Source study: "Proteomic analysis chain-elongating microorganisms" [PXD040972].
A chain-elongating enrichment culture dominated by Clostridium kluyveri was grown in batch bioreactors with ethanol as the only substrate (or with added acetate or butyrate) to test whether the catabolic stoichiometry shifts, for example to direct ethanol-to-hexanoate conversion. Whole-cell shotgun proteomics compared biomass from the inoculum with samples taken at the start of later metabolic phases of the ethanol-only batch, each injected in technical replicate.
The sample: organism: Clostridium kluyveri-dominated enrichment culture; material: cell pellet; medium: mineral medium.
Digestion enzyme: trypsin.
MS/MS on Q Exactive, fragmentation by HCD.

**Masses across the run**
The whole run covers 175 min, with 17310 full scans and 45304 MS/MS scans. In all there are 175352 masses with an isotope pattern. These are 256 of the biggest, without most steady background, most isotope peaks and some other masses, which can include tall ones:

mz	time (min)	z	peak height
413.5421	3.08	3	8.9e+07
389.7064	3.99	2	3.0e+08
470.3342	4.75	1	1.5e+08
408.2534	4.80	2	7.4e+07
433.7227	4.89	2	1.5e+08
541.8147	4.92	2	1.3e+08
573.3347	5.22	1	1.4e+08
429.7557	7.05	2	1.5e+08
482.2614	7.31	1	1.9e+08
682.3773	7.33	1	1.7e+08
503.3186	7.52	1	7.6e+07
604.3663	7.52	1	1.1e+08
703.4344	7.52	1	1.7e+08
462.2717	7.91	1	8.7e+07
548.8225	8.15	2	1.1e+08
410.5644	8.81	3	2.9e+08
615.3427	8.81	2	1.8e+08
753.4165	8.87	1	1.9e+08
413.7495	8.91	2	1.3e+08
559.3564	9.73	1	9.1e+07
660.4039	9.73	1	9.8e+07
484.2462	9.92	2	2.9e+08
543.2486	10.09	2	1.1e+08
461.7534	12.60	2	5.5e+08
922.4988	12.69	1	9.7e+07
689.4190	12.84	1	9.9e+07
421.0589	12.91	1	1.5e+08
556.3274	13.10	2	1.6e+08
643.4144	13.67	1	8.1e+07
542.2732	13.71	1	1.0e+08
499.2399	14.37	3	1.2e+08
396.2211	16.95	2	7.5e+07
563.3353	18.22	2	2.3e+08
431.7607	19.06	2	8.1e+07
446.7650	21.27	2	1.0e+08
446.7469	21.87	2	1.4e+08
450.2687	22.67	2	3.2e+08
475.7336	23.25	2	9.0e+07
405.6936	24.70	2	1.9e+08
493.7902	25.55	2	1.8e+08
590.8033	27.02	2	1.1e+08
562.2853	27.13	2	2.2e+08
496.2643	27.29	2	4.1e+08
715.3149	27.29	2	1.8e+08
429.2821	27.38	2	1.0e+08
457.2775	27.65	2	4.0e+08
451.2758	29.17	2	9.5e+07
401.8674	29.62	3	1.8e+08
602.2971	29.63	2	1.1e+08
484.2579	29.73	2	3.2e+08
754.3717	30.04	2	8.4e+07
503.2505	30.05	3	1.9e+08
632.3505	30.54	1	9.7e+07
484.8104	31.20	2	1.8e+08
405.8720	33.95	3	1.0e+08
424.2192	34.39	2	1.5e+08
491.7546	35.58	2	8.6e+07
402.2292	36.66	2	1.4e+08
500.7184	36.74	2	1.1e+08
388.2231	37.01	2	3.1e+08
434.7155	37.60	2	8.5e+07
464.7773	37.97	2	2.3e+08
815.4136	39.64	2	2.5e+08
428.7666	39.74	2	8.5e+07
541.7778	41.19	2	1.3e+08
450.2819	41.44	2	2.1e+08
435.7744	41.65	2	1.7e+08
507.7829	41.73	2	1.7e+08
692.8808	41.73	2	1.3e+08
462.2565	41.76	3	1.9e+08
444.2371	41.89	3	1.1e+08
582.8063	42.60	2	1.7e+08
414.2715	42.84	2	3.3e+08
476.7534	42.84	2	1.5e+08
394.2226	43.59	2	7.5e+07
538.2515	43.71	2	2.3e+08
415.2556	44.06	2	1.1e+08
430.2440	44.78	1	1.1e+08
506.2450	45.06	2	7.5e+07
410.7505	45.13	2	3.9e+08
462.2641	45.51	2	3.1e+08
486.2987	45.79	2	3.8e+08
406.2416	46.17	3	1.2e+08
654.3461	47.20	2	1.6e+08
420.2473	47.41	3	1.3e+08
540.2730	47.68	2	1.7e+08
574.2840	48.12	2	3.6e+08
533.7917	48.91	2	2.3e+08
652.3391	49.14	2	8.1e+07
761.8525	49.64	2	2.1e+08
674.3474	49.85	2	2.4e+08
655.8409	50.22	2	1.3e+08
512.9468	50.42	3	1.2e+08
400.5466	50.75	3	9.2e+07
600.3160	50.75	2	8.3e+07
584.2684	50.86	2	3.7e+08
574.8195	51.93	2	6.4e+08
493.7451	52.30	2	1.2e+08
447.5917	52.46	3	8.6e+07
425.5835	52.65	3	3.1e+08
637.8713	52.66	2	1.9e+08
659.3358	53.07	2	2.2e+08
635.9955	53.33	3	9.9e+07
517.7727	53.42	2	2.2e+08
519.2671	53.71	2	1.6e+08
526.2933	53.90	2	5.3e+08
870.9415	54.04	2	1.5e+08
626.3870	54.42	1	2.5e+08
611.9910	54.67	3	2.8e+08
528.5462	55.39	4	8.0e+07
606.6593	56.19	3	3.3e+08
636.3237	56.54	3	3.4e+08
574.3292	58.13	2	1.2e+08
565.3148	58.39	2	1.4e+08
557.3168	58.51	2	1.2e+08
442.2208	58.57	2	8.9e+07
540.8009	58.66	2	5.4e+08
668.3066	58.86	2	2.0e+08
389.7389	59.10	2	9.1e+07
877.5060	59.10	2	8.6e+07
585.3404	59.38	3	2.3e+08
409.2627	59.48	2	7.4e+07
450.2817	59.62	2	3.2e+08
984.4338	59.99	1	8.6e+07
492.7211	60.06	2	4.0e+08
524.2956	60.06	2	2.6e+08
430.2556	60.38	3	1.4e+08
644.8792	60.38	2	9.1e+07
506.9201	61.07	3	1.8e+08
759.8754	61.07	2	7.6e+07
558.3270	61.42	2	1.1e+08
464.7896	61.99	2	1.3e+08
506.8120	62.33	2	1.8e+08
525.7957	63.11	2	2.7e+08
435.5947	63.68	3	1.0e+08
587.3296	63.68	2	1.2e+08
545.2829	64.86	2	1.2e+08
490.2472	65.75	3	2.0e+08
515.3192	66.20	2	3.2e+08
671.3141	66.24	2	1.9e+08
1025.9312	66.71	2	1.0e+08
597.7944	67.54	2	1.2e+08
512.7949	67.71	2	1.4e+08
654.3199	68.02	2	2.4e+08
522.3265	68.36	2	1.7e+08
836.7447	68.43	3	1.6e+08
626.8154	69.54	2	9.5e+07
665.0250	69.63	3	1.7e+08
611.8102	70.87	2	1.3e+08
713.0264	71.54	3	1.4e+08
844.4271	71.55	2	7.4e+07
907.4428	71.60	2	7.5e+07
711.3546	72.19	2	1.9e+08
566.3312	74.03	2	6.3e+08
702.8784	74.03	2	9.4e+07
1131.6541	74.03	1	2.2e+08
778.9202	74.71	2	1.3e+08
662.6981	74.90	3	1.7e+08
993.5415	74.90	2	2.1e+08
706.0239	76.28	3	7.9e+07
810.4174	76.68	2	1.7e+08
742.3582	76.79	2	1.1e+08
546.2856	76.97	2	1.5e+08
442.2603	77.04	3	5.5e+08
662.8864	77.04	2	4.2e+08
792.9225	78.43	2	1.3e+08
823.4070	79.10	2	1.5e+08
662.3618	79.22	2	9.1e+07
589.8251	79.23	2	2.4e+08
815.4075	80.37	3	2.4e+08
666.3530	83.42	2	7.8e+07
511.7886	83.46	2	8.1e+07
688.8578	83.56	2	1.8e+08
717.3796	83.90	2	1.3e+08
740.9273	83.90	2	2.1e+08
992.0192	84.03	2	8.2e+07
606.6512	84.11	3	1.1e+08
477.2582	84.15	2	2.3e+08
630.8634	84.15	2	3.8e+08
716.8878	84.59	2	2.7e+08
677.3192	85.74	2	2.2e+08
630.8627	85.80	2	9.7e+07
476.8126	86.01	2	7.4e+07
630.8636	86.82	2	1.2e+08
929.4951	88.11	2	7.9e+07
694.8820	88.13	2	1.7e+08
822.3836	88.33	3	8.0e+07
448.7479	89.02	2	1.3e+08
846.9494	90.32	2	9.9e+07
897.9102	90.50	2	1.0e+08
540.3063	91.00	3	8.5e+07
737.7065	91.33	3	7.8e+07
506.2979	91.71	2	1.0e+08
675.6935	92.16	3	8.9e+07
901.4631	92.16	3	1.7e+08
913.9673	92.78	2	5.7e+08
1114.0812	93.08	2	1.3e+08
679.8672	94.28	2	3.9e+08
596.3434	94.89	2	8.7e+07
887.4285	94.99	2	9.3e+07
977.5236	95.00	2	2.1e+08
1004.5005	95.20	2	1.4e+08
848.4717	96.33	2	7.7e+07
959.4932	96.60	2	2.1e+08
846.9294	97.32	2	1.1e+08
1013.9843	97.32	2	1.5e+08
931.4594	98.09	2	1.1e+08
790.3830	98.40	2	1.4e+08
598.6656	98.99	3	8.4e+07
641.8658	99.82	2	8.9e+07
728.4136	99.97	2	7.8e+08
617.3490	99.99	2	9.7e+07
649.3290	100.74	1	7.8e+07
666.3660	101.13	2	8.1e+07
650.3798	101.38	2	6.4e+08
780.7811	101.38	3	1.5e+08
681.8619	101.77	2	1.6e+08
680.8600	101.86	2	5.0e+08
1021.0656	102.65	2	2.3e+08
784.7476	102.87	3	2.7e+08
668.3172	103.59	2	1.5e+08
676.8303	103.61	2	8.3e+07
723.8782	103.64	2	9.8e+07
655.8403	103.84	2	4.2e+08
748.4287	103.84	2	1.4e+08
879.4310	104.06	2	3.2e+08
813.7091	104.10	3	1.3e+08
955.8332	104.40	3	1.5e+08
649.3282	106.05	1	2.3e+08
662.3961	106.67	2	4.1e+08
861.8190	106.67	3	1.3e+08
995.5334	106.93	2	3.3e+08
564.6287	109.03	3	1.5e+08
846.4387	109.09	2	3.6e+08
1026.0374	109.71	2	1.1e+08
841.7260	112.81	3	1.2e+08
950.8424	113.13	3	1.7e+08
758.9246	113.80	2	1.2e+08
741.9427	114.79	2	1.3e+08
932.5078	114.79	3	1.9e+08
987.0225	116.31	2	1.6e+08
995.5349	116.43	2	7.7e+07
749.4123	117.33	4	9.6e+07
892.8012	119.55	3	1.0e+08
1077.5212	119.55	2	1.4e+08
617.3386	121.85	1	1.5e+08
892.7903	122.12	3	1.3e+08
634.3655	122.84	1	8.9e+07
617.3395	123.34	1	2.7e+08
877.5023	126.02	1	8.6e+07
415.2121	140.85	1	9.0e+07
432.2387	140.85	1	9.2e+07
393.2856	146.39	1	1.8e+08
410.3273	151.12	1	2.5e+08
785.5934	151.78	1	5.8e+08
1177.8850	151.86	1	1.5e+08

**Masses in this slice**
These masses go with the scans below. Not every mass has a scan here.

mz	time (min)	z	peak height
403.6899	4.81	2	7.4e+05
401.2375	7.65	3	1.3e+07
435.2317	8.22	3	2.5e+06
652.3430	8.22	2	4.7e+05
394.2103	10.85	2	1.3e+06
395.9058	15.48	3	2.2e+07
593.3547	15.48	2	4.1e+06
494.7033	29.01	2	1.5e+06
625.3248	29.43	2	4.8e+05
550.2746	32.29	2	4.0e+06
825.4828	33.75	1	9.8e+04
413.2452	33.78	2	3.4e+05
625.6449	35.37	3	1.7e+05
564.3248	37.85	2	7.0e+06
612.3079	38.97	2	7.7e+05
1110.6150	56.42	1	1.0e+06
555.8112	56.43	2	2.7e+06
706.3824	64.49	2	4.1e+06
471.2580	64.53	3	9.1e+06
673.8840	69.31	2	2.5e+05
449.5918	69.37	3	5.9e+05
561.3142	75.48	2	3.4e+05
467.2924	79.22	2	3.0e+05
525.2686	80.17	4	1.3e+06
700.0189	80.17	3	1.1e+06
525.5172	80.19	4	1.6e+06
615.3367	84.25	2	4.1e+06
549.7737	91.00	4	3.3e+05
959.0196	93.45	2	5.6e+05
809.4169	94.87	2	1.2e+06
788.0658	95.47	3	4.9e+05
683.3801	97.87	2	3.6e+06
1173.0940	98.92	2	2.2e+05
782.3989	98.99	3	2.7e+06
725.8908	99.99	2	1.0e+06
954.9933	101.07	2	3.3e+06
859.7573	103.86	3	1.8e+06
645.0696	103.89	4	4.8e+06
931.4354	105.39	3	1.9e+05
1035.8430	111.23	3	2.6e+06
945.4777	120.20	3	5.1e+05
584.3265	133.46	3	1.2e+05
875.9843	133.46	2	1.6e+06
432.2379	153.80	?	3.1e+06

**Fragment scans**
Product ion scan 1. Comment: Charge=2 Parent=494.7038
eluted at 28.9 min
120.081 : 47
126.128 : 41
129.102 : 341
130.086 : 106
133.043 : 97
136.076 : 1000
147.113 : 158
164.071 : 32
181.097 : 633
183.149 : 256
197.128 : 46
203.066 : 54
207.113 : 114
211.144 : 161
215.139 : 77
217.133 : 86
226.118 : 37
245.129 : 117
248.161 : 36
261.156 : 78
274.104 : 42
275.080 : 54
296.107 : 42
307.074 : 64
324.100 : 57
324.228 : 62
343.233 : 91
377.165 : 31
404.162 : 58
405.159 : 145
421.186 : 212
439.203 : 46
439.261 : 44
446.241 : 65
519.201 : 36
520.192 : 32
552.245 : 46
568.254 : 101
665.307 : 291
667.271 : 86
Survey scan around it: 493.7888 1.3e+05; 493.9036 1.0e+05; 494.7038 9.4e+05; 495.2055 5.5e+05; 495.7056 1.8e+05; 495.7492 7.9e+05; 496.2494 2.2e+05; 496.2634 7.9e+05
Candidate peptides:
  YC[Carbamidomethyl]PFC[Carbamidomethyl]NK	99%
Fragment assignments:
- 120.081: immonium F
- 129.102: y1-H2O+
- 130.086: y1-NH3+
- 133.043: immonium C(cam)
- 136.076: immonium Y
- 147.113: y1+
- 217.133: PF-CO internal
- 245.129: PF internal
- 261.156: y2+
- 275.080: C[Carbamidomethyl]N internal
- 296.107: a2+
- 324.100: b2+
- 404.162: y3-NH3+
- 405.159: C[Carbamidomethyl]PF internal
- 421.186: y3+
- 519.201: PFC[Carbamidomethyl]N internal
- 568.254: y4+
- 665.307: y5+

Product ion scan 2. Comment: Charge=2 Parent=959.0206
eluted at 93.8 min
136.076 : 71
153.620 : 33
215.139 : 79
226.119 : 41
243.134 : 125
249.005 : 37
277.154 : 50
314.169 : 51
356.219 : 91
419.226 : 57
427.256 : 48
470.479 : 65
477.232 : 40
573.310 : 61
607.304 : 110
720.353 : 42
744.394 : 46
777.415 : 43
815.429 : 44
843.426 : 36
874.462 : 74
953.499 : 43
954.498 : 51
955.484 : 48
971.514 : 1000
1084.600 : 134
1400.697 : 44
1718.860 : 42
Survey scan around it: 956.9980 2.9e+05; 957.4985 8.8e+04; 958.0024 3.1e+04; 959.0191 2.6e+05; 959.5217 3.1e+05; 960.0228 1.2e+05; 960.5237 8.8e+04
Candidate peptides:
  ELLYAATAIPPGISTGNTK	90%
Fragment assignments:
- 136.076: immonium Y
- 215.139: a2+
- 243.134: b2+
- 277.154: LY internal
- 356.219: b3+
- 419.226: y4+
- 607.304: y6+
- 744.394: b7-H2O+
- 777.415: y8+
- 815.429: b8-H2O+
- 874.462: y9+
- 953.499: y10-H2O+
- 954.498: y10-NH3+
- 971.514: y10+
- 1084.600: y11+

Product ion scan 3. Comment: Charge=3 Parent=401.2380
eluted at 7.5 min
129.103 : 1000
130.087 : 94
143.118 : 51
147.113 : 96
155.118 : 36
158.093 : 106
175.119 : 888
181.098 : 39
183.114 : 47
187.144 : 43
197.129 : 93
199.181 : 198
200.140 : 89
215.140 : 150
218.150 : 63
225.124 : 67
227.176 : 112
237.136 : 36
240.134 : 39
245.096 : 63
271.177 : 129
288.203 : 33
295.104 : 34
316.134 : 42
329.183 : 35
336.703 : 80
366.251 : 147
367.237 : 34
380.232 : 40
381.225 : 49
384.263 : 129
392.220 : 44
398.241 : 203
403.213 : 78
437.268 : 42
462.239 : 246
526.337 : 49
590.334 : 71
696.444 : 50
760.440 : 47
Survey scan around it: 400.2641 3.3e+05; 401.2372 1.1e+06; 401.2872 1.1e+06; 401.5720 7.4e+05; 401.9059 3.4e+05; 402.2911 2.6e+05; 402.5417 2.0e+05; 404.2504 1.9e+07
Candidate peptides:
  AKELGVK[Methyl]PM[Oxidation]AK	40%
  something else	60%
Fragment assignments:
- 129.103: y1-H2O+
- 130.087: y1-NH3+
- 147.113: y1+
- 183.114: b2-NH3+
- 200.140: b2+
- 218.150: y2+
- 329.183: b3+
- 398.241: y4-CH4SO+
- 437.268: y8++
- 462.239: y4+
- 696.444: y7-CH4SO+
- 760.440: y7+

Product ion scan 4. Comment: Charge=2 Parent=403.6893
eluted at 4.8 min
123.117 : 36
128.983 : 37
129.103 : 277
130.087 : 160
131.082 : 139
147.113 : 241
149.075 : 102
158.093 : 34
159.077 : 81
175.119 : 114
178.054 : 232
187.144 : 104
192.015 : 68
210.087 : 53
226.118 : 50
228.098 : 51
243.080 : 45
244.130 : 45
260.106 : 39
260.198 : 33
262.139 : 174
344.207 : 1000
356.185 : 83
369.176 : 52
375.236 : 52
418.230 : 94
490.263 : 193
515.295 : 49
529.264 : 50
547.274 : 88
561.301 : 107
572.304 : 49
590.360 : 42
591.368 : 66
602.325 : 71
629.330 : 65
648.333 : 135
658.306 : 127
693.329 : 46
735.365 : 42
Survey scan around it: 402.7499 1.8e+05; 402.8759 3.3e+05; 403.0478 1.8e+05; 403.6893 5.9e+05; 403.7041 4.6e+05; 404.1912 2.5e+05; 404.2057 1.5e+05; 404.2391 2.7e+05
Candidate peptides:
  MQEGVDK	98%
Fragment assignments:
- 129.103: y1-H2O+
- 130.087: y1-NH3+
- 147.113: y1+
- 243.080: b2-NH3+
- 244.130: y2-H2O+
- 260.106: b2+
- 262.139: y2+
- 418.230: y4+
- 529.264: y5-H2O+
- 547.274: y5+
- 658.306: y6-NH3+

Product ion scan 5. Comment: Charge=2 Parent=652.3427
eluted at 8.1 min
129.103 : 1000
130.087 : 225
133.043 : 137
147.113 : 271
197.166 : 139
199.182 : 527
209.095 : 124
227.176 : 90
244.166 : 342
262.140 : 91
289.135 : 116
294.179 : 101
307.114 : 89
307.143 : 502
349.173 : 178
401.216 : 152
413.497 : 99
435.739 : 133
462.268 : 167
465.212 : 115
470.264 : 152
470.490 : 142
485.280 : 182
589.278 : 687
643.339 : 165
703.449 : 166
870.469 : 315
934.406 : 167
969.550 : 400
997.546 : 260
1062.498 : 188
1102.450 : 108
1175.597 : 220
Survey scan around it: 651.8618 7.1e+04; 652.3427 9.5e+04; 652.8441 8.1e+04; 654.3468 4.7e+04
Candidate peptides:
  KLNDREQLC[Carbamidomethyl]K	85%
  something else	15%
Fragment assignments:
- 129.103: y1-H2O+
- 130.087: y1-NH3+
- 133.043: immonium C(cam)
- 147.113: y1+
- 289.135: y2-H2O+
- 307.143: y2+
- 643.339: precursor-H2O++
- 969.550: a8+
- 997.546: b8+
- 1062.498: y8+
- 1175.597: y9+

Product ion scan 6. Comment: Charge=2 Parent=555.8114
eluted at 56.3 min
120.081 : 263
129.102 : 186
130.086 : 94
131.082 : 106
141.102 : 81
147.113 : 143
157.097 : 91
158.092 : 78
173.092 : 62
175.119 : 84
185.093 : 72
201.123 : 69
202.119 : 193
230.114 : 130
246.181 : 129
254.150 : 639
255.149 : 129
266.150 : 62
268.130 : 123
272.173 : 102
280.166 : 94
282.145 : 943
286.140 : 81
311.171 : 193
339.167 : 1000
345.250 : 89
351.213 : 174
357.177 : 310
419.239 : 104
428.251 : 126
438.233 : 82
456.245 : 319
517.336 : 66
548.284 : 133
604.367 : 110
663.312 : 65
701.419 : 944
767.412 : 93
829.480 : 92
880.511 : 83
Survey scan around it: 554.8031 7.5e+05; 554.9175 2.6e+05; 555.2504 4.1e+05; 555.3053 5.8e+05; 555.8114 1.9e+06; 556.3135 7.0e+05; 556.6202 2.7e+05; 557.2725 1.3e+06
Candidate peptides:
  [Gln->pyro-Glu]-QGIGAPSTAVVK	99%
Fragment assignments:
- 129.102: y1-H2O+
- 130.086: y1-NH3+
- 147.113: y1+
- 157.097: PS-CO internal
- 173.092: TA internal
- 185.093: PS internal
- 246.181: y2+
- 254.150: a3+
- 268.130: PST-H2O internal
- 282.145: b3+
- 286.140: PST internal
- 311.171: a4+
- 339.167: b4+
- 345.250: y3+
- 351.213: y7++
- 357.177: APST internal
- 456.245: PSTAV internal
- 517.336: y5+
- 604.367: y6+
- 701.419: y7+
- 829.480: y9+

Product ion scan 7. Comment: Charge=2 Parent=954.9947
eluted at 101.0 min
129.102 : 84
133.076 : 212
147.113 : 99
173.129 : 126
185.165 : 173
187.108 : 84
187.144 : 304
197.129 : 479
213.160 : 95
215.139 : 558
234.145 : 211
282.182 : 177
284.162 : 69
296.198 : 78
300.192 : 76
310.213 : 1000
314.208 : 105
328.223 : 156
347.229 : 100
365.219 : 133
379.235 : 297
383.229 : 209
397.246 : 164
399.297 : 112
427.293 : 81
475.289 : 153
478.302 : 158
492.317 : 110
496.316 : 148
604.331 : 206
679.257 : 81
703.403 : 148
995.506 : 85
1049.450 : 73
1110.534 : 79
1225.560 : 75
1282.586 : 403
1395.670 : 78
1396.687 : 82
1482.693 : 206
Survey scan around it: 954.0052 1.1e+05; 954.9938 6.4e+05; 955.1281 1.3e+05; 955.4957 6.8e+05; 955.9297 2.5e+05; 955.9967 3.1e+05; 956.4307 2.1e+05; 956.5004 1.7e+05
Candidate peptides:
  ITIVSIGDDYEVEQISK	99%
Fragment assignments:
- 129.102: y1-H2O+
- 147.113: y1+
- 185.165: IV-CO internal
- 187.108: VS internal
- 187.144: a2+
- 197.129: b2-H2O+
- 213.160: IV internal
- 215.139: b2+
- 234.145: y2+
- 282.182: IVS-H2O internal
- 296.198: TIV-H2O internal
- 300.192: IVS internal
- 310.213: b3-H2O+
- 314.208: TIV internal
- 328.223: b3+
- 347.229: y3+
- 399.297: a4+
- 427.293: b4+
- 475.289: y4+
- 496.316: b5-H2O+
- 604.331: y5+
- 703.403: y6+
- 995.506: y8+
- 1110.534: y9+
- 1225.560: y10+
- 1282.586: y11+
- 1395.670: y12+
- 1482.693: y13+

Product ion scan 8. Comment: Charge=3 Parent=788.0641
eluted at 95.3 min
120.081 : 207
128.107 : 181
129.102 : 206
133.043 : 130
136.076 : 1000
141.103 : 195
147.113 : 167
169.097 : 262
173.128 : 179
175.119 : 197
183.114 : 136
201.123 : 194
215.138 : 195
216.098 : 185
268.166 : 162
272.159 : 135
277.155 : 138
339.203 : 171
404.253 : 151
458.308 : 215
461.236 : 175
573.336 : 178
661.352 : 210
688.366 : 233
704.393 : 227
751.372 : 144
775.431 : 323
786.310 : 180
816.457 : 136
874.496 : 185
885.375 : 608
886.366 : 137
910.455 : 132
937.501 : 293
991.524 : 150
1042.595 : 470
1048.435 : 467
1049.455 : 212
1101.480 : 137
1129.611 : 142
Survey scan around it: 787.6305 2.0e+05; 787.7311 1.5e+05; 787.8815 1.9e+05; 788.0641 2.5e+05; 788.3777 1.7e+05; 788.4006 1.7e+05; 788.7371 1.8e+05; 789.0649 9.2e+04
Candidate peptides:
  M[Oxidation]GHVESEVYLASPAVAAASAVTGK isolated at M+1	90%
Fragment assignments:
- 129.102: y1-H2O+
- 136.076: immonium Y
- 141.103: PA-CO internal
- 147.113: y1+
- 169.097: PA internal
- 173.128: VT-CO internal
- 183.114: VT-H2O internal
- 201.123: VT internal
- 268.166: PAV internal
- 272.159: LAS internal
- 277.155: YL internal
- 339.203: PAVA internal
- 404.253: y4+
- 704.393: y8+
- 775.431: y9+
- 786.310: b7+
- 874.496: y10+
- 885.375: b8+
- 1042.595: y12+
- 1048.435: b9+
- 1129.611: y13+

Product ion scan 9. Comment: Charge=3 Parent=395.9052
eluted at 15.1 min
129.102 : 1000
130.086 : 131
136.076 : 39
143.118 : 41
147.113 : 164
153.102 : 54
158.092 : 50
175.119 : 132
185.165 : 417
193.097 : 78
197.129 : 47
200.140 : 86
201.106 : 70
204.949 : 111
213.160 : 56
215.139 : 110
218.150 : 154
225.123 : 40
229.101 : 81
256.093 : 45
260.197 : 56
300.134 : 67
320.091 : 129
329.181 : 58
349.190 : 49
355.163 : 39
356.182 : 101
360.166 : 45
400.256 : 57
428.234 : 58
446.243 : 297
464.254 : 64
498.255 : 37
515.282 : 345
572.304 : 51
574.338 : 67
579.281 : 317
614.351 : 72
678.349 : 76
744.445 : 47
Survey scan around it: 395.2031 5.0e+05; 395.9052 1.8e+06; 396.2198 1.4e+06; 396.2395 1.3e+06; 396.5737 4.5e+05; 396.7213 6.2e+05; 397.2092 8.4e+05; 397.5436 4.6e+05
Candidate peptides:
  AKELGVK[Methyl]PMAK	35%
  AKE[Methyl]LGVKPMAK	15%
  AK[Methyl]ELGVKPMAK	5%
  something else	45%
Positional isomers that this scan does not fully resolve.
Fragment assignments under the best match:
- 129.102: y1-H2O+
- 130.086: y1-NH3+
- 147.113: y1+
- 200.140: b2+
- 218.150: y2+
- 329.181: b3+
- 349.190: y3+
- 428.234: y4-H2O+
- 446.243: y4+
- 744.445: y7+

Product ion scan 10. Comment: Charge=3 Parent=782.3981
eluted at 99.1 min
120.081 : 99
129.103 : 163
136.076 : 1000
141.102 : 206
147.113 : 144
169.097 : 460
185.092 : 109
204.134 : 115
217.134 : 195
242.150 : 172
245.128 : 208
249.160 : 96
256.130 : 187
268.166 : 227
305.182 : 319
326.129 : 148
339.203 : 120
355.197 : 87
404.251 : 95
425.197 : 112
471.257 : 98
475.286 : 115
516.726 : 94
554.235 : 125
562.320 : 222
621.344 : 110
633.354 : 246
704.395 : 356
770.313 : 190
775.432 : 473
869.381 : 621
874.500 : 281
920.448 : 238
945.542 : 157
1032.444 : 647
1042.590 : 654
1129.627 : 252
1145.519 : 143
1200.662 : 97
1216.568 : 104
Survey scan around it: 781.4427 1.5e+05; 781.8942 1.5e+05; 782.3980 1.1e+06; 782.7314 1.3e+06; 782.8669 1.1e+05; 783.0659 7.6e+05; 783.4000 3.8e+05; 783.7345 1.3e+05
Candidate peptides:
  MGHVESEVYLASPAVAAASAVTGK	99%
Fragment assignments:
- 129.103: y1-H2O+
- 136.076: immonium Y
- 141.102: PA-CO internal
- 147.113: y1+
- 169.097: PA internal
- 185.092: SP internal
- 204.134: y2+
- 242.150: AVA internal
- 256.130: ASP internal
- 268.166: PAV internal
- 305.182: y3+
- 326.129: b3+
- 339.203: PAVA internal
- 355.197: SPAV internal
- 404.251: y4+
- 425.197: b4+
- 475.286: y5+
- 516.726: b9++
- 554.235: b5+
- 562.320: y6+
- 633.354: y7+
- 704.395: y8+
- 770.313: b7+
- 775.432: y9+
- 869.381: b8+
- 874.500: y10+
- 945.542: y11+
- 1032.444: b9+
- 1042.590: y12+
- 1129.627: y13+
- 1200.662: y14+
- 1216.568: b11+

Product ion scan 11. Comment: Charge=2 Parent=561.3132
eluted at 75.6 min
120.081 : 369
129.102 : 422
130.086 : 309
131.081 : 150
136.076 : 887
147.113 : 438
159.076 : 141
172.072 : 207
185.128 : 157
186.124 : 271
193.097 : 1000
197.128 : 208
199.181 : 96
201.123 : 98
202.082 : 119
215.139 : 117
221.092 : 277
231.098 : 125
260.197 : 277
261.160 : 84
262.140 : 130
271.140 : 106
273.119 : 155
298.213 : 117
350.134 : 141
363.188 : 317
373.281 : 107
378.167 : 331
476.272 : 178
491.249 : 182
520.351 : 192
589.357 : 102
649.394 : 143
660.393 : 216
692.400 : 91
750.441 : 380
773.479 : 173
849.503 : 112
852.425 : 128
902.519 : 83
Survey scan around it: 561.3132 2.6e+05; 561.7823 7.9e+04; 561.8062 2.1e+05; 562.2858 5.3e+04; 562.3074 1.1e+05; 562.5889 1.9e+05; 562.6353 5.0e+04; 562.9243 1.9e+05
Candidate peptides:
  ASNVTEFLIK	99%
Fragment assignments:
- 120.081: immonium F
- 129.102: y1-H2O+
- 130.086: y1-NH3+
- 131.081: a2+
- 147.113: y1+
- 159.076: b2+
- 260.197: y2+
- 273.119: b3+
- 373.281: y3+
- 378.167: TEF internal
- 491.249: TEFL internal
- 520.351: y4+
- 649.394: y5+
- 750.441: y6+
- 849.503: y7+

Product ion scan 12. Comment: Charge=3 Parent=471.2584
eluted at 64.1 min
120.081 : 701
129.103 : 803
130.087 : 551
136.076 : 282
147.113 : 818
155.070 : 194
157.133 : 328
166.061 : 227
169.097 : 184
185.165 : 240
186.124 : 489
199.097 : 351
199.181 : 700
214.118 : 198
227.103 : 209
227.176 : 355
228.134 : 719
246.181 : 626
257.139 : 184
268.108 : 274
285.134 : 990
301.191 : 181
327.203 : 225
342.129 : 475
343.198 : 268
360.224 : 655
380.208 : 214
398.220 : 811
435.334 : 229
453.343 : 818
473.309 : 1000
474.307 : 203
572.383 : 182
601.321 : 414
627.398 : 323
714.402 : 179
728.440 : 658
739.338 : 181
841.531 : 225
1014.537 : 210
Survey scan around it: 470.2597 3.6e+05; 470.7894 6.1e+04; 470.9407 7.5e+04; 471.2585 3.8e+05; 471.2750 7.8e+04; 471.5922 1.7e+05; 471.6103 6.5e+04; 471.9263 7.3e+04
Candidate peptides:
  LFHPEDTVINVK	99%
Fragment assignments:
- 120.081: immonium F
- 129.103: y1-H2O+
- 130.087: y1-NH3+
- 147.113: y1+
- 246.181: y2+
- 327.203: VIN internal
- 342.129: PED internal
- 343.198: y3-NH3+
- 360.224: y3+
- 380.208: b3-H2O+
- 398.220: b3+
- 473.309: y4+
- 572.383: y5+
- 739.338: b6+

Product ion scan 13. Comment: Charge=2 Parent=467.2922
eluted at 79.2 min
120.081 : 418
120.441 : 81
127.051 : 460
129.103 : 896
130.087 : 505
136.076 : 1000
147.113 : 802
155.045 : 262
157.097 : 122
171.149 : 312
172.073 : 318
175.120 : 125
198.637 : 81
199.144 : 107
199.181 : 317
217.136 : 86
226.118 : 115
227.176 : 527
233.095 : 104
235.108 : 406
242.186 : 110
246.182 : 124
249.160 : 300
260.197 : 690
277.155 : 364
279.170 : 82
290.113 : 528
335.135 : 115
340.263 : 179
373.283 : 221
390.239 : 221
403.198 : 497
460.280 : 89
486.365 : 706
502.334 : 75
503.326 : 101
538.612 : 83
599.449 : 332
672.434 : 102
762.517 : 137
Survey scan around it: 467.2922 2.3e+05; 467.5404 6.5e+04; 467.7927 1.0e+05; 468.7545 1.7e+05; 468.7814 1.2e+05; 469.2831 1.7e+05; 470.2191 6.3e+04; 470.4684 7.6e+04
Candidate peptides:
  GNYILLLK	99%
Fragment assignments:
- 129.103: y1-H2O+
- 130.087: y1-NH3+
- 136.076: immonium Y
- 147.113: y1+
- 155.045: b2-NH3+
- 172.073: b2+
- 199.181: IL-CO internal
- 227.176: IL internal
- 242.186: y2-H2O+
- 249.160: YI-CO internal
- 260.197: y2+
- 277.155: YI internal
- 335.135: b3+
- 373.283: y3+
- 390.239: YIL internal
- 486.365: y4+
- 503.326: YILL internal
- 599.449: y5+
- 762.517: y6+

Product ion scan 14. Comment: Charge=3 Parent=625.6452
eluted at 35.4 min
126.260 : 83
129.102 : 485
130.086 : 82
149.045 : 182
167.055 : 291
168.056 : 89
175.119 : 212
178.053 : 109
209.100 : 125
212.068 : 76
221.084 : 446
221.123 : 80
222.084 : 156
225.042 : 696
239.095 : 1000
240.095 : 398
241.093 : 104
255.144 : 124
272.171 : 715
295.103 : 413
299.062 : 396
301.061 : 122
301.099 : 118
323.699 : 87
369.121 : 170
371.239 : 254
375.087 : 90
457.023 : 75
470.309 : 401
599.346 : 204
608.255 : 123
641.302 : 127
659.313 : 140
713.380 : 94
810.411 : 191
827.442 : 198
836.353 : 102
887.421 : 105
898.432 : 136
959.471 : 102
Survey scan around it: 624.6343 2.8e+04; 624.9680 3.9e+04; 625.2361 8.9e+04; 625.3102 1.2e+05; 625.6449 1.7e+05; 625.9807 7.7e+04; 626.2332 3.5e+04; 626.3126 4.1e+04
Candidate peptides:
  KNNSGGTVGTMNNEVVPR isolated at M+1	90%
Fragment assignments:
- 175.119: y1+
- 255.144: y2-NH3+
- 272.171: y2+
- 371.239: y3+
- 470.309: y4+
- 599.346: y5+
- 641.302: b7-H2O+
- 659.313: b7+
- 713.380: y6+
- 810.411: y7-NH3+
- 827.442: y7+
- 898.432: b10-H2O+

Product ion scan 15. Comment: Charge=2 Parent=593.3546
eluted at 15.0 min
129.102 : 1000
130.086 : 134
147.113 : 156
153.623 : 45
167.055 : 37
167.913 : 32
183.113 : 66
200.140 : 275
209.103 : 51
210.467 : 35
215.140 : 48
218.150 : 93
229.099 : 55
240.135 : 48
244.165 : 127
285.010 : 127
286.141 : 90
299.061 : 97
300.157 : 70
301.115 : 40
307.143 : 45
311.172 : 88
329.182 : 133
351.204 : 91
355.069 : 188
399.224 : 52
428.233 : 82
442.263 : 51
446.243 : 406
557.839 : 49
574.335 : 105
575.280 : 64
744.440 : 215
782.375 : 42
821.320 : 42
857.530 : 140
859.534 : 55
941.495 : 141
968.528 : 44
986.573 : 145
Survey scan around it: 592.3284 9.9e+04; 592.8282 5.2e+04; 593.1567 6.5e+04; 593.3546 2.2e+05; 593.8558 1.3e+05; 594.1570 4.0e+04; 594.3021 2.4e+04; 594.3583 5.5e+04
Candidate peptides:
  AKELGVK[Methyl]PMAK	55%
  something else	45%
Fragment assignments:
- 129.102: y1-H2O+
- 130.086: y1-NH3+
- 147.113: y1+
- 183.113: b2-NH3+
- 200.140: b2+
- 218.150: y2+
- 229.099: PM internal
- 300.157: ELG internal
- 311.172: b3-H2O+
- 329.182: b3+
- 399.224: ELGV internal
- 428.233: y4-H2O+
- 442.263: b4+
- 446.243: y4+
- 557.839: y10++
- 744.440: y7+
- 857.530: y8+
- 986.573: y9+

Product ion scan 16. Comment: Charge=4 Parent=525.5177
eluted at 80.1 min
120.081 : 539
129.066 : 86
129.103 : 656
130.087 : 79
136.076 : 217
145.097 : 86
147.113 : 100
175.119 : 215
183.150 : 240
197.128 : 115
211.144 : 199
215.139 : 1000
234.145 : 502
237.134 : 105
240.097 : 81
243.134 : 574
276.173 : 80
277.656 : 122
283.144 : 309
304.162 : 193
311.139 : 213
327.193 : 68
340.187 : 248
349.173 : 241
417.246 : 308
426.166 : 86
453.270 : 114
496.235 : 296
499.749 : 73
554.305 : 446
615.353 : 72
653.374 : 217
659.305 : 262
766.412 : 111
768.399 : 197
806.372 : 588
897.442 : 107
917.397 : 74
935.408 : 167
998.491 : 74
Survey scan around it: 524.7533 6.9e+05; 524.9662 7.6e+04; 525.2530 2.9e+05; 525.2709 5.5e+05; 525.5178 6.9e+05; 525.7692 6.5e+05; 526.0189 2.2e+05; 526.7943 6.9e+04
Candidate peptides:
  FKPLELEQDTEDVHIER isolated at M+1	99%
Fragment assignments:
- 120.081: immonium F
- 175.119: y1+
- 276.173: b2+
- 277.656: y4++
- 304.162: y2+
- 327.193: y5++
- 340.187: PLE internal
- 417.246: y3+
- 453.270: PLEL internal
- 499.749: y8++
- 554.305: y4+
- 615.353: b5+
- 653.374: y5+
- 768.399: y6+
- 897.442: y7+
- 998.491: y8+

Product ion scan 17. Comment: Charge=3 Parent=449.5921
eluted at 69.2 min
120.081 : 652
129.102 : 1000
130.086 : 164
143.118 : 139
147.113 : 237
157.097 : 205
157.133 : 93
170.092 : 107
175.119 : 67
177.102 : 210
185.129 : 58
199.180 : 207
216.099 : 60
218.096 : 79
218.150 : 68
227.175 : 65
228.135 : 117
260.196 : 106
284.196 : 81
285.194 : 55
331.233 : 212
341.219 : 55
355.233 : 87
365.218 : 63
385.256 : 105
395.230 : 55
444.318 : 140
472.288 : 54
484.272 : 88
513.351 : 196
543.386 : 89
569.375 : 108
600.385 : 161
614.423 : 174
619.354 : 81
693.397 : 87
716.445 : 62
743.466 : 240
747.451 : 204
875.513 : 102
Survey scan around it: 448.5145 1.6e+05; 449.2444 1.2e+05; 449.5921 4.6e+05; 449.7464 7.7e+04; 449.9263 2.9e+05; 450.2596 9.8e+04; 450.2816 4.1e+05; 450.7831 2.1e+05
Candidate peptides:
  ILNMQFSPIRK	99%
Fragment assignments:
- 120.081: immonium F
- 129.102: y1-H2O+
- 130.086: y1-NH3+
- 147.113: y1+
- 199.180: a2+
- 227.175: b2+
- 341.219: b3+
- 513.351: y4+
- 600.385: y5+
- 747.451: y6+
- 875.513: y7+

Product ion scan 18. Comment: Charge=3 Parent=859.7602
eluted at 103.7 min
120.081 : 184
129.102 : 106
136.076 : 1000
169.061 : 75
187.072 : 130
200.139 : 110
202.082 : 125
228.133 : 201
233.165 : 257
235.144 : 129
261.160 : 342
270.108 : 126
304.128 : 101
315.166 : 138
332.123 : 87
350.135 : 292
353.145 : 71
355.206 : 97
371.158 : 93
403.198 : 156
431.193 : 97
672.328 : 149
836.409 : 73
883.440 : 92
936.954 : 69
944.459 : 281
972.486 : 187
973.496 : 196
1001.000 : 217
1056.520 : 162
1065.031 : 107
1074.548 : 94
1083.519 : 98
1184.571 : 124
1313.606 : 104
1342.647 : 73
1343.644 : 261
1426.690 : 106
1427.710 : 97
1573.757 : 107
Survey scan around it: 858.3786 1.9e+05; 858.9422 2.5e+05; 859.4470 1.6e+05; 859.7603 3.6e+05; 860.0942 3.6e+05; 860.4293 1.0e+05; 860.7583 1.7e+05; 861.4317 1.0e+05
Candidate peptides:
  EGYVQISNIFLETAENEREHAK	99%
Fragment assignments:
- 120.081: immonium F
- 129.102: y1-H2O+
- 136.076: immonium Y
- 169.061: b2-H2O+
- 187.072: b2+
- 200.139: y2-H2O+
- 202.082: SN internal
- 228.133: VQ internal
- 233.165: IF-CO internal
- 261.160: IF internal
- 315.166: ISN internal
- 332.123: b3-H2O+
- 350.135: b3+
- 355.206: y3+
- 431.193: b4-H2O+
- 672.328: b6-H2O+
- 883.440: y7+
- 944.459: y16++
- 1001.000: y17++
- 1056.520: y18-NH3++
- 1065.031: y18++
- 1083.519: y9+
- 1184.571: y10+
- 1313.606: y11+
- 1426.690: y12+
- 1573.757: y13+

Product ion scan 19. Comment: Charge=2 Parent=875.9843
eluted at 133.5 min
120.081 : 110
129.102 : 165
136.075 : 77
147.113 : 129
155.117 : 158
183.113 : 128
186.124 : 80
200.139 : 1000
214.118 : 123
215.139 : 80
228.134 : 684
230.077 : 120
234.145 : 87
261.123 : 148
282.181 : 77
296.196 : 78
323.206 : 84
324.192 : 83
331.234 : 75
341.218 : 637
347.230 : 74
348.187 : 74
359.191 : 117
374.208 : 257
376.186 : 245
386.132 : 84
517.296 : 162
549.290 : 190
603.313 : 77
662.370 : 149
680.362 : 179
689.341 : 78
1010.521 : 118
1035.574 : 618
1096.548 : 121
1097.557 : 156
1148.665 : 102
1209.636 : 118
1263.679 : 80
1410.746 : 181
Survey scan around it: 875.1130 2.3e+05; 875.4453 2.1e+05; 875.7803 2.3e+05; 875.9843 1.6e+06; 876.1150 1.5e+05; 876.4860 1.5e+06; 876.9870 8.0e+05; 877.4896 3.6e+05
Candidate peptides:
  NLIFDIPYIISDLSK	99%
Fragment assignments:
- 120.081: immonium F
- 129.102: y1-H2O+
- 136.075: immonium Y
- 147.113: y1+
- 200.139: a2+
- 228.134: b2+
- 234.145: y2+
- 261.123: PY internal
- 323.206: b3-H2O+
- 324.192: b3-NH3+
- 341.218: b3+
- 347.230: y3+
- 374.208: IPY internal
- 376.186: IFD internal
- 549.290: y5+
- 603.313: b5+
- 662.370: y6+
- 1035.574: y9+
- 1148.665: y10+
- 1263.679: y11+
- 1410.746: y12+

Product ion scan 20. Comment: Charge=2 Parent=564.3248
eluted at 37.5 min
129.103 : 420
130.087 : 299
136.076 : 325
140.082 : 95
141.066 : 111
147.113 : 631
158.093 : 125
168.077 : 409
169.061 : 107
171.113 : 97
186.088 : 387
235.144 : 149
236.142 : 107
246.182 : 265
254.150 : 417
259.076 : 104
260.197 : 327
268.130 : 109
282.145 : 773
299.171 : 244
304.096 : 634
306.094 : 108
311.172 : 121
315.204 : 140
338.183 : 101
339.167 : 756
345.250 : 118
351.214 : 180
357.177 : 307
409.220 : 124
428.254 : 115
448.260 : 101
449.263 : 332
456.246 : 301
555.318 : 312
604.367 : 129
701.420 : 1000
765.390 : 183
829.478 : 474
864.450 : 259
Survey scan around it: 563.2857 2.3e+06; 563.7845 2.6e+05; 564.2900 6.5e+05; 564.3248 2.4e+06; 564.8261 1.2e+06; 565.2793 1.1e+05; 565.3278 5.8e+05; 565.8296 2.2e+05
Against scan 6, the neutral mass is about 17.03 Da heavier. The peaks in common include that scan's y1+, y2+, y3+, y6+, y7+, y7++ and y9+. Shifted by that mass: scan 6's b3+ to 299.171.
Candidate peptides:
  QGIGAPSTAVVK	99%
Fragment assignments:
- 129.103: y1-H2O+
- 130.087: y1-NH3+
- 147.113: y1+
- 158.093: a2+
- 168.077: b2-H2O+
- 169.061: b2-NH3+
- 171.113: GI internal
- 186.088: b2+
- 246.182: y2+
- 282.145: b3-NH3+
- 299.171: b3+
- 338.183: b4-H2O+
- 339.167: b4-NH3+
- 345.250: y3+
- 351.214: y7++
- 357.177: APST internal
- 409.220: b5-H2O+
- 456.246: PSTAV internal
- 555.318: precursor-H2O++
- 604.367: y6+
- 701.420: y7+
- 765.390: b9-H2O+
- 829.478: y9+

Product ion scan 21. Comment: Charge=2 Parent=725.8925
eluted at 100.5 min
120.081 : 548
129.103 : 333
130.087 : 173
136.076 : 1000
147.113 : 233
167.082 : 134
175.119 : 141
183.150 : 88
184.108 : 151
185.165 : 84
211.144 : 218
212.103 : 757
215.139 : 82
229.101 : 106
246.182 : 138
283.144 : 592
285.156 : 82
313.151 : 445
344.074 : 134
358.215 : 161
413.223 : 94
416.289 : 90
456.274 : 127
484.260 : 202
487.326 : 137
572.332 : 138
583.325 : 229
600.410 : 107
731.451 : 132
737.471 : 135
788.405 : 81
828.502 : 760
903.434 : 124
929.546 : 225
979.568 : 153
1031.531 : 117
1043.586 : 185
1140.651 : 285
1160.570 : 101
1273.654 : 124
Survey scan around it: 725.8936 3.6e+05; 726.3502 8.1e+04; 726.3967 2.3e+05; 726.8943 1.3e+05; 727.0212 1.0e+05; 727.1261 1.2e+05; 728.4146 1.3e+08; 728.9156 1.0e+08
Candidate peptides:
  YFPNTPMLAAVVK	99%
Fragment assignments:
- 120.081: immonium F
- 129.103: y1-H2O+
- 130.087: y1-NH3+
- 136.076: immonium Y
- 147.113: y1+
- 184.108: PN-CO internal
- 212.103: PN internal
- 229.101: PM internal
- 246.182: y2+
- 283.144: a2+
- 313.151: PNT internal
- 413.223: PMLA internal
- 416.289: y4+
- 456.274: y9-H2O++
- 484.260: PMLAA internal
- 487.326: y5+
- 583.325: PMLAAV internal
- 600.410: y6+
- 731.451: y7+
- 828.502: y8+
- 929.546: y9+
- 1043.586: y10+
- 1140.651: y11+

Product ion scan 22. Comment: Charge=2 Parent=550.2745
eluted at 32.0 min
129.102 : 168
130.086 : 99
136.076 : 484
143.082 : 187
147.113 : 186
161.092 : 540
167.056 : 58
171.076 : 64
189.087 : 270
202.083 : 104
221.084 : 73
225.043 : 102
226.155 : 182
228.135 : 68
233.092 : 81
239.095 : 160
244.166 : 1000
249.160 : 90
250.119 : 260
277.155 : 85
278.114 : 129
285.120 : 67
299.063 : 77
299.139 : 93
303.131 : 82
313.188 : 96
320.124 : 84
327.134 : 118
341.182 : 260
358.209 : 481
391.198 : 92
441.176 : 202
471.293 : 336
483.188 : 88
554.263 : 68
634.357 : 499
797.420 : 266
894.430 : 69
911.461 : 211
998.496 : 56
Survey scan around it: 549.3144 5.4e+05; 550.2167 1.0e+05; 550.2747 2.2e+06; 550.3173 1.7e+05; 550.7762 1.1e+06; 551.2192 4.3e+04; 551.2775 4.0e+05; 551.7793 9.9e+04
Candidate peptides:
  TSNYYINPK	99%
Fragment assignments:
- 129.102: y1-H2O+
- 130.086: y1-NH3+
- 136.076: immonium Y
- 147.113: y1+
- 161.092: a2+
- 171.076: b2-H2O+
- 189.087: b2+
- 202.083: SN internal
- 226.155: y2-H2O+
- 228.135: IN internal
- 244.166: y2+
- 249.160: YI-CO internal
- 250.119: NY-CO internal
- 277.155: YI internal
- 278.114: NY internal
- 285.120: b3-H2O+
- 299.139: YY-CO internal
- 303.131: b3+
- 327.134: YY internal
- 341.182: y3-NH3+
- 358.209: y3+
- 391.198: YIN internal
- 441.176: NYY internal
- 471.293: y4+
- 554.263: NYYI internal
- 634.357: y5+
- 797.420: y6+
- 894.430: y7-NH3+
- 911.461: y7+
- 998.496: y8+

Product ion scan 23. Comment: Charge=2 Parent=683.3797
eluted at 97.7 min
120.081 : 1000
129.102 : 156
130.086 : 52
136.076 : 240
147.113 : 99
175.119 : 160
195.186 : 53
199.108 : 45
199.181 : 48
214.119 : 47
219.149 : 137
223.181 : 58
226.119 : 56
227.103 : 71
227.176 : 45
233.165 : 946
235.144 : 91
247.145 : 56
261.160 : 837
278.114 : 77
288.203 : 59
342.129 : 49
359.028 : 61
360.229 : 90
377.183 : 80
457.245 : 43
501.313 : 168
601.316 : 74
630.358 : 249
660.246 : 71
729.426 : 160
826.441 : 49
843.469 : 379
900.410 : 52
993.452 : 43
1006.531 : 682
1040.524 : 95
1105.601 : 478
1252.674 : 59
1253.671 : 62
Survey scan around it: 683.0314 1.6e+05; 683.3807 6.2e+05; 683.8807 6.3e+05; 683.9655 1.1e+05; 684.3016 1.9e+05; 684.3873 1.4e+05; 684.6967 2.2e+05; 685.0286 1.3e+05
Candidate peptides:
  IFVYNVENVIR	99%
Fragment assignments:
- 120.081: immonium F
- 136.076: immonium Y
- 175.119: y1+
- 214.119: NV internal
- 219.149: FV-CO internal
- 233.165: a2+
- 247.145: FV internal
- 261.160: b2+
- 278.114: YN internal
- 288.203: y2+
- 360.229: b3+
- 377.183: VYN internal
- 501.313: y4+
- 630.358: y5+
- 729.426: y6+
- 826.441: y7-NH3+
- 843.469: y7+
- 1006.531: y8+
- 1105.601: y9+
- 1252.674: y10+
- 1253.671: y10+ 13C

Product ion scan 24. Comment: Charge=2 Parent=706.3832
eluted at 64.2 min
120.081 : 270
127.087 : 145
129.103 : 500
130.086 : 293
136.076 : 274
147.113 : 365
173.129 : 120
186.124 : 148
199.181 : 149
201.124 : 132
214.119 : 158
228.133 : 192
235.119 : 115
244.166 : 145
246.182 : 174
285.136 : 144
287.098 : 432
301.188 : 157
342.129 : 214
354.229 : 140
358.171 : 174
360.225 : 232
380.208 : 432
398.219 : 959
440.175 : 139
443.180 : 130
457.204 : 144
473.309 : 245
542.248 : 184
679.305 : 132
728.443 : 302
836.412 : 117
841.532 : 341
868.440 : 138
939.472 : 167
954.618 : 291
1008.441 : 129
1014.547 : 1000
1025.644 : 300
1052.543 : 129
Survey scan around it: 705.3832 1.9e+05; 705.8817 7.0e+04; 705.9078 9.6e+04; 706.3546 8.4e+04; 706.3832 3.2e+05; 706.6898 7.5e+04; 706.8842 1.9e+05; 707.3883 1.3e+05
The same neutral mass as scan 12, at another charge and at about the same time. Recurring here: scan 12's b3+, y1+, y2+, y3+ and y4+.
Candidate peptides:
  LFHPEDTVINVK	90%
Fragment assignments:
- 120.081: immonium F
- 129.103: y1-H2O+
- 130.086: y1-NH3+
- 147.113: y1+
- 173.129: TV-CO internal
- 186.124: NV-CO internal
- 201.124: TV internal
- 214.119: NV internal
- 228.133: IN internal
- 235.119: HP internal
- 246.182: y2+
- 285.136: FH internal
- 342.129: PED internal
- 360.225: y3+
- 380.208: b3-H2O+
- 398.219: b3+
- 443.180: PEDT internal
- 473.309: y4+
- 542.248: PEDTV internal
- 1014.547: y9+
- 1052.543: b9+

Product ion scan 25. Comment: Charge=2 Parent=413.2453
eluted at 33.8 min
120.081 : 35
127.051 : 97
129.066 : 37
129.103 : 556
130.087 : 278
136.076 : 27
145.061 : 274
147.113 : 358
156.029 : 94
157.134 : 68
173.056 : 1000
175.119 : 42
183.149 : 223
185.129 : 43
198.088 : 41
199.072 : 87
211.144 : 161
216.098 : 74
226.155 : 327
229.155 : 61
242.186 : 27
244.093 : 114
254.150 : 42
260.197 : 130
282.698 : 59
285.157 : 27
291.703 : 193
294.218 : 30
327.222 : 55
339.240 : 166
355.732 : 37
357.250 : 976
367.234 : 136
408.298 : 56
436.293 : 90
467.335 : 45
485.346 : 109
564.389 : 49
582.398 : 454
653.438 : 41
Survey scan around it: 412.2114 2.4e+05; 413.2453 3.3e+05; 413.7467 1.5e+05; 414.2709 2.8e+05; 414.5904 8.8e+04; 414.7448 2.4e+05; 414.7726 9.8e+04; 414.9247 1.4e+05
Candidate peptides:
  DGAPKPLK	99%
Fragment assignments:
- 129.066: GA internal
- 129.103: y1-H2O+
- 130.087: y1-NH3+
- 145.061: a2+
- 147.113: y1+
- 173.056: b2+
- 183.149: PL-CO internal
- 211.144: PL internal
- 216.098: a3+
- 226.155: PK internal
- 242.186: y2-H2O+
- 244.093: b3+
- 260.197: y2+
- 291.703: y5++
- 327.222: y6++
- 339.240: y3-H2O+
- 355.732: y7++
- 357.250: y3+
- 436.293: PKPL internal
- 467.335: y4-H2O+
- 485.346: y4+
- 582.398: y5+
- 653.438: y6+

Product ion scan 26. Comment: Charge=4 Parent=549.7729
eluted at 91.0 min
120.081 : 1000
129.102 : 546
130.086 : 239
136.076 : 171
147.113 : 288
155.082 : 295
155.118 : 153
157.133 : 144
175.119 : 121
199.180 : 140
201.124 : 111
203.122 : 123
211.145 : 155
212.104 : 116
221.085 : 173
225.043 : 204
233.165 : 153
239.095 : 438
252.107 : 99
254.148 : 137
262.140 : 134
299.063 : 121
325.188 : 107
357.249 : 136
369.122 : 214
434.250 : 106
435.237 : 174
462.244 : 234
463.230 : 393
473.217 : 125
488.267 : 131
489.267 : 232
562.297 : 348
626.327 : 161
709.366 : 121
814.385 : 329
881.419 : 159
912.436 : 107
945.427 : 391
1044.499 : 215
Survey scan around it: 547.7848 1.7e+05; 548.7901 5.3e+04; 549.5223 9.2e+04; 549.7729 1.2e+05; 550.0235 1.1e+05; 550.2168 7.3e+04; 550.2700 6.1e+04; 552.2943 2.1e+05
Candidate peptides:
  QTLHVFN[Deamidated]GPGVVMGMHNLDK isolated at M+1	90%
Fragment assignments:
- 120.081: immonium F
- 129.102: y1-H2O+
- 130.086: y1-NH3+
- 147.113: y1+
- 155.082: GP internal
- 212.104: b2-H2O+
- 252.107: HN internal
- 254.148: PGV internal
- 262.140: y2+
- 325.188: b3-H2O+
- 462.244: b4-H2O+
- 463.230: b4-NH3+
- 473.217: y8++
- 489.267: y4+
- 562.297: b5-NH3+
- 626.327: y5+
- 709.366: b6-NH3+
- 814.385: y7+
- 881.419: b8-NH3+
- 945.427: y8+
- 1044.499: y9+

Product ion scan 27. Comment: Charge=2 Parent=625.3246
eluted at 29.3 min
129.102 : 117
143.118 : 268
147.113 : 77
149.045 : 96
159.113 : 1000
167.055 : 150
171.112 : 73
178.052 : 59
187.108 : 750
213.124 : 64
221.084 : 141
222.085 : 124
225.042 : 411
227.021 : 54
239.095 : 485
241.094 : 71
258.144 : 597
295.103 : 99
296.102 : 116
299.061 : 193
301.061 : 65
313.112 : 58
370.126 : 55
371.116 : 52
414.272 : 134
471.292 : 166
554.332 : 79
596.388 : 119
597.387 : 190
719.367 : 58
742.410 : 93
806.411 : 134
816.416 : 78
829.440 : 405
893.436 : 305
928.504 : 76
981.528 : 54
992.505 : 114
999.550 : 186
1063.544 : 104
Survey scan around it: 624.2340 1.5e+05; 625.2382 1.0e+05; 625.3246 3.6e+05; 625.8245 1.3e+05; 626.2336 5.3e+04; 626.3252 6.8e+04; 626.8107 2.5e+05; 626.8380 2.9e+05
Candidate peptides:
  SVAVSSTM[Oxidation]GPGIK	99%
Fragment assignments:
- 129.102: y1-H2O+
- 143.118: VA-CO internal
- 147.113: y1+
- 159.113: a2+
- 171.112: VA internal
- 187.108: b2+
- 258.144: b3+
- 414.272: y4+
- 471.292: y5+
- 554.332: y6-CH4SO+
- 742.410: y8-CH4SO+
- 806.411: y8+
- 829.440: y9-CH4SO+
- 893.436: y9+
- 928.504: y10-CH4SO+
- 992.505: y10+
- 999.550: y11-CH4SO+
- 1063.544: y11+

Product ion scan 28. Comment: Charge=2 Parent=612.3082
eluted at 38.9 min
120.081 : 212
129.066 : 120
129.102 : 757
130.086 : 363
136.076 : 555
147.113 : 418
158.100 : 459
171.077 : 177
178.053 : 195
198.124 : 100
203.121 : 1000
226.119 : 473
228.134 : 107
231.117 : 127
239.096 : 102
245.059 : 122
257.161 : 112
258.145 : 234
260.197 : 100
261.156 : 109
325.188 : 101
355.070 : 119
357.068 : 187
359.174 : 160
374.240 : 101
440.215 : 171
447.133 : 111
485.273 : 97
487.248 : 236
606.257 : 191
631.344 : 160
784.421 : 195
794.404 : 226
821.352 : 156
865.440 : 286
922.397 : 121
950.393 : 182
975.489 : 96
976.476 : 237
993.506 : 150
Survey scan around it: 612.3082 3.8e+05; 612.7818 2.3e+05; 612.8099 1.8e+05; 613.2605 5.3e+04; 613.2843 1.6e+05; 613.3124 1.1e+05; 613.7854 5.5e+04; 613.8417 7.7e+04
Candidate peptides:
  MVQAYEQNLK	99%
Fragment assignments:
- 129.102: y1-H2O+
- 130.086: y1-NH3+
- 136.076: immonium Y
- 147.113: y1+
- 203.121: a2+
- 228.134: VQ internal
- 231.117: b2+
- 260.197: y2+
- 359.174: b3+
- 374.240: y3+
- 485.273: y4-NH3+
- 631.344: y5+
- 794.404: y6+
- 865.440: y7+
- 975.489: y8-H2O+
- 976.476: y8-NH3+
- 993.506: y8+

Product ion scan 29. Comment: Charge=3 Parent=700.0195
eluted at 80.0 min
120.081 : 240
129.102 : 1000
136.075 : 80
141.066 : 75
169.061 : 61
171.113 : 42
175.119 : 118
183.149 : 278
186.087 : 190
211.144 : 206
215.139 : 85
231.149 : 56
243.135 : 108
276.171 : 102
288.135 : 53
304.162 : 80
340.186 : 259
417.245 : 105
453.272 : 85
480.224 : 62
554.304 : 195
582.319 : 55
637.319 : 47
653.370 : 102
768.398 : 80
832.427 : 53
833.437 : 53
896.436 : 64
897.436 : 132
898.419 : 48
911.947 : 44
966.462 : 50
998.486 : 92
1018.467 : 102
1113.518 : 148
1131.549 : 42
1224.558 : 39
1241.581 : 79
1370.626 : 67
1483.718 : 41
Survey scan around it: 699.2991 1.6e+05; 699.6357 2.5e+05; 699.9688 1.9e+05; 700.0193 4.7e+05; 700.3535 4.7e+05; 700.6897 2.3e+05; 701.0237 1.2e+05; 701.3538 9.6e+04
Candidate peptides:
  FKPLELEQDTEDVHIER	99%
Fragment assignments:
- 120.081: immonium F
- 175.119: y1+
- 276.171: b2+
- 304.162: y2+
- 340.186: PLE internal
- 417.245: y3+
- 453.272: PLEL internal
- 554.304: y4+
- 653.370: y5+
- 768.398: y6+
- 897.436: y7+
- 911.947: y15++
- 998.486: y8+
- 1113.518: y9+
- 1224.558: y10-NH3+
- 1241.581: y10+
- 1370.626: y11+
- 1483.718: y12+

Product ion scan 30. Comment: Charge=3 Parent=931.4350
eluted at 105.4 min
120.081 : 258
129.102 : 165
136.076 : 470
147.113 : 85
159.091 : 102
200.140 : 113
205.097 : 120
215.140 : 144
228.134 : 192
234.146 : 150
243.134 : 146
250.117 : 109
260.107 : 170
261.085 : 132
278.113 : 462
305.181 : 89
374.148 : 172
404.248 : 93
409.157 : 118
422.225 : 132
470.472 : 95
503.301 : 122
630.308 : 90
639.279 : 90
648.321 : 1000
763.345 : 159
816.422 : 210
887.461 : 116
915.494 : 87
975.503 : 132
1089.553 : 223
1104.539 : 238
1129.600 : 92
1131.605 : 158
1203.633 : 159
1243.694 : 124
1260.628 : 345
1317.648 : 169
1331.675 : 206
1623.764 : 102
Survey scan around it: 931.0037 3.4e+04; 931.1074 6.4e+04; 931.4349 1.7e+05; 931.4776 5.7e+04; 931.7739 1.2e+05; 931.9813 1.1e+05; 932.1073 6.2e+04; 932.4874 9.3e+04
Candidate peptides:
  YNMQVIDC[Carbamidomethyl]GIALQNM[Oxidation]HAPWEVASK isolated at M+1	45%
  YNMQVIDC[Carbamidomethyl]GIALQN[Deamidated]M[Oxidation]HAPWEVASK	30%
  YNMQ[Deamidated]VIDC[Carbamidomethyl]GIALQNM[Oxidation]HAPWEVASK	10%
  YNMQVIDC[Carbamidomethyl]GIALQ[Deamidated]NM[Oxidation]HAPWEVASK	5%
A deamidated peptide is hard to tell from a heavier isotope of the unmodified one.
Fragment assignments under the best match:
- 129.102: y1-H2O+
- 136.076: immonium Y
- 147.113: y1+
- 159.091: immonium W
- 234.146: y2+
- 250.117: a2+
- 260.107: b2-H2O+
- 261.085: b2-NH3+
- 278.113: b2+
- 305.181: y3+
- 374.148: NMQ internal
- 404.248: y4+
- 409.157: b3+
- 816.422: y7+
- 887.461: y8+

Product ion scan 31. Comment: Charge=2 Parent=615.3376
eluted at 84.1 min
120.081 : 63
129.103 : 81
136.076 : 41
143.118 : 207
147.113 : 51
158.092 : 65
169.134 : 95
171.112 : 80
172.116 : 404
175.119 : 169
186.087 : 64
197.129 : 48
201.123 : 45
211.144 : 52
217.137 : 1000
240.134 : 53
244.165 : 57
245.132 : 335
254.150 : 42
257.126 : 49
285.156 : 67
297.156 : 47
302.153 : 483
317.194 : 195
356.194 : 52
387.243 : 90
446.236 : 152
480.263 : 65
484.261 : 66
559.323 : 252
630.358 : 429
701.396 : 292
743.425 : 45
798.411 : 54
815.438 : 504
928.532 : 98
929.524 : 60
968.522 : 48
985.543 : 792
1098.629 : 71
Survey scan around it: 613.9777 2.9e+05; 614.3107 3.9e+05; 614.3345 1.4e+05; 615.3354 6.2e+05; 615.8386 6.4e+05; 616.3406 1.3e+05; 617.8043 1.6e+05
Candidate peptides:
  MLGLNAAIEAAR	99%
Fragment assignments:
- 143.118: LG-CO internal
- 158.092: y1-NH3+
- 171.112: LG internal
- 175.119: y1+
- 186.087: NA internal
- 217.137: a2+
- 245.132: b2+
- 257.126: NAA internal
- 285.156: GLN internal
- 302.153: b3+
- 317.194: y3+
- 356.194: GLNA internal
- 446.236: y4+
- 559.323: y5+
- 630.358: y6+
- 701.396: y7+
- 798.411: y8-NH3+
- 815.438: y8+
- 968.522: y10-NH3+
- 985.543: y10+
- 1098.629: y11+

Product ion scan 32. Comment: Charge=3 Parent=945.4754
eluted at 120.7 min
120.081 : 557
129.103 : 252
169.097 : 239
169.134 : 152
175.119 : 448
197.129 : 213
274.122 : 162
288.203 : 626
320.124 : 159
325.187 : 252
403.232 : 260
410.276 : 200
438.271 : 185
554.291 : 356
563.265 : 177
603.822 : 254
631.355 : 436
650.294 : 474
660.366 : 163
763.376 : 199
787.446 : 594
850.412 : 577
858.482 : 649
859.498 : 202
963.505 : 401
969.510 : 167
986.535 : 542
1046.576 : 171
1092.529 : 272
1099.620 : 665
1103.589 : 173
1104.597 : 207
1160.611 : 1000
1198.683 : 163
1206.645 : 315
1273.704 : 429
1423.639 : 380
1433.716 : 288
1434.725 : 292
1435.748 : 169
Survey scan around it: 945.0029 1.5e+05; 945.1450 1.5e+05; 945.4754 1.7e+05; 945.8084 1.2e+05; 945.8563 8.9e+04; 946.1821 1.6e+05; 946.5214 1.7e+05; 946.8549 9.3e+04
Candidate peptides: no peptide assigned

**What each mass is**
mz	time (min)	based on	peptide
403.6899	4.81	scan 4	MQEGVDK
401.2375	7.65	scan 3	AKELGVK[Methyl]PM[Oxidation]AK (only a guess)
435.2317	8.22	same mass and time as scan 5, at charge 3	KLNDREQLC[Carbamidomethyl]K
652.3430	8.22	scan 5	KLNDREQLC[Carbamidomethyl]K
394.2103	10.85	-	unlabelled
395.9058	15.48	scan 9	AKELGVK[Methyl]PMAK (only a guess)
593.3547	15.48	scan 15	AKELGVK[Methyl]PMAK (uncertain)
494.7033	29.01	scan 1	YC[Carbamidomethyl]PFC[Carbamidomethyl]NK
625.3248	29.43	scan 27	SVAVSSTM[Oxidation]GPGIK
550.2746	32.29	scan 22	TSNYYINPK
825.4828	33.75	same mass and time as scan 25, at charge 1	DGAPKPLK
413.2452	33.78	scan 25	DGAPKPLK
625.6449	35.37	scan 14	KNNSGGTVGTMNNEVVPR isolated at M+1
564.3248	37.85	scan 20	QGIGAPSTAVVK
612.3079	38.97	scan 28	MVQAYEQNLK
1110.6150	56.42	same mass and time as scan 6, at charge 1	[Gln->pyro-Glu]-QGIGAPSTAVVK
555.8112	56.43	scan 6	[Gln->pyro-Glu]-QGIGAPSTAVVK
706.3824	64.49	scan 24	LFHPEDTVINVK
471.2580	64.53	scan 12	LFHPEDTVINVK
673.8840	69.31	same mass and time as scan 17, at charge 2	ILNMQFSPIRK
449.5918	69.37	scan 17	ILNMQFSPIRK
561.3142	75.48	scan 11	ASNVTEFLIK
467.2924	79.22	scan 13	GNYILLLK
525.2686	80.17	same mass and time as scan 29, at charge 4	FKPLELEQDTEDVHIER
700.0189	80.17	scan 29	FKPLELEQDTEDVHIER
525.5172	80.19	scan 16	FKPLELEQDTEDVHIER isolated at M+1
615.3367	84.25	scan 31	MLGLNAAIEAAR
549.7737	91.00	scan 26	QTLHVFN[Deamidated]GPGVVMGMHNLDK isolated at M+1
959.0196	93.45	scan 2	ELLYAATAIPPGISTGNTK
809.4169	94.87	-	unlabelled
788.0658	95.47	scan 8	M[Oxidation]GHVESEVYLASPAVAAASAVTGK isolated at M+1
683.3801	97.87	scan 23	IFVYNVENVIR
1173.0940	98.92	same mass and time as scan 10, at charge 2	MGHVESEVYLASPAVAAASAVTGK
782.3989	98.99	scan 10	MGHVESEVYLASPAVAAASAVTGK
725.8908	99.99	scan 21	YFPNTPMLAAVVK
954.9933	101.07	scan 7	ITIVSIGDDYEVEQISK
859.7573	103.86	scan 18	EGYVQISNIFLETAENEREHAK
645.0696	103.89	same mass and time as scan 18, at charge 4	EGYVQISNIFLETAENEREHAK
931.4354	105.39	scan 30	YNMQVIDC[Carbamidomethyl]GIALQNM[Oxidation]HAPWEVASK isolated at M+1 (uncertain)
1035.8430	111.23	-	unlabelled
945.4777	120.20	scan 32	unlabelled
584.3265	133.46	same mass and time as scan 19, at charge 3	NLIFDIPYIISDLSK
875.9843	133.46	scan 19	NLIFDIPYIISDLSK
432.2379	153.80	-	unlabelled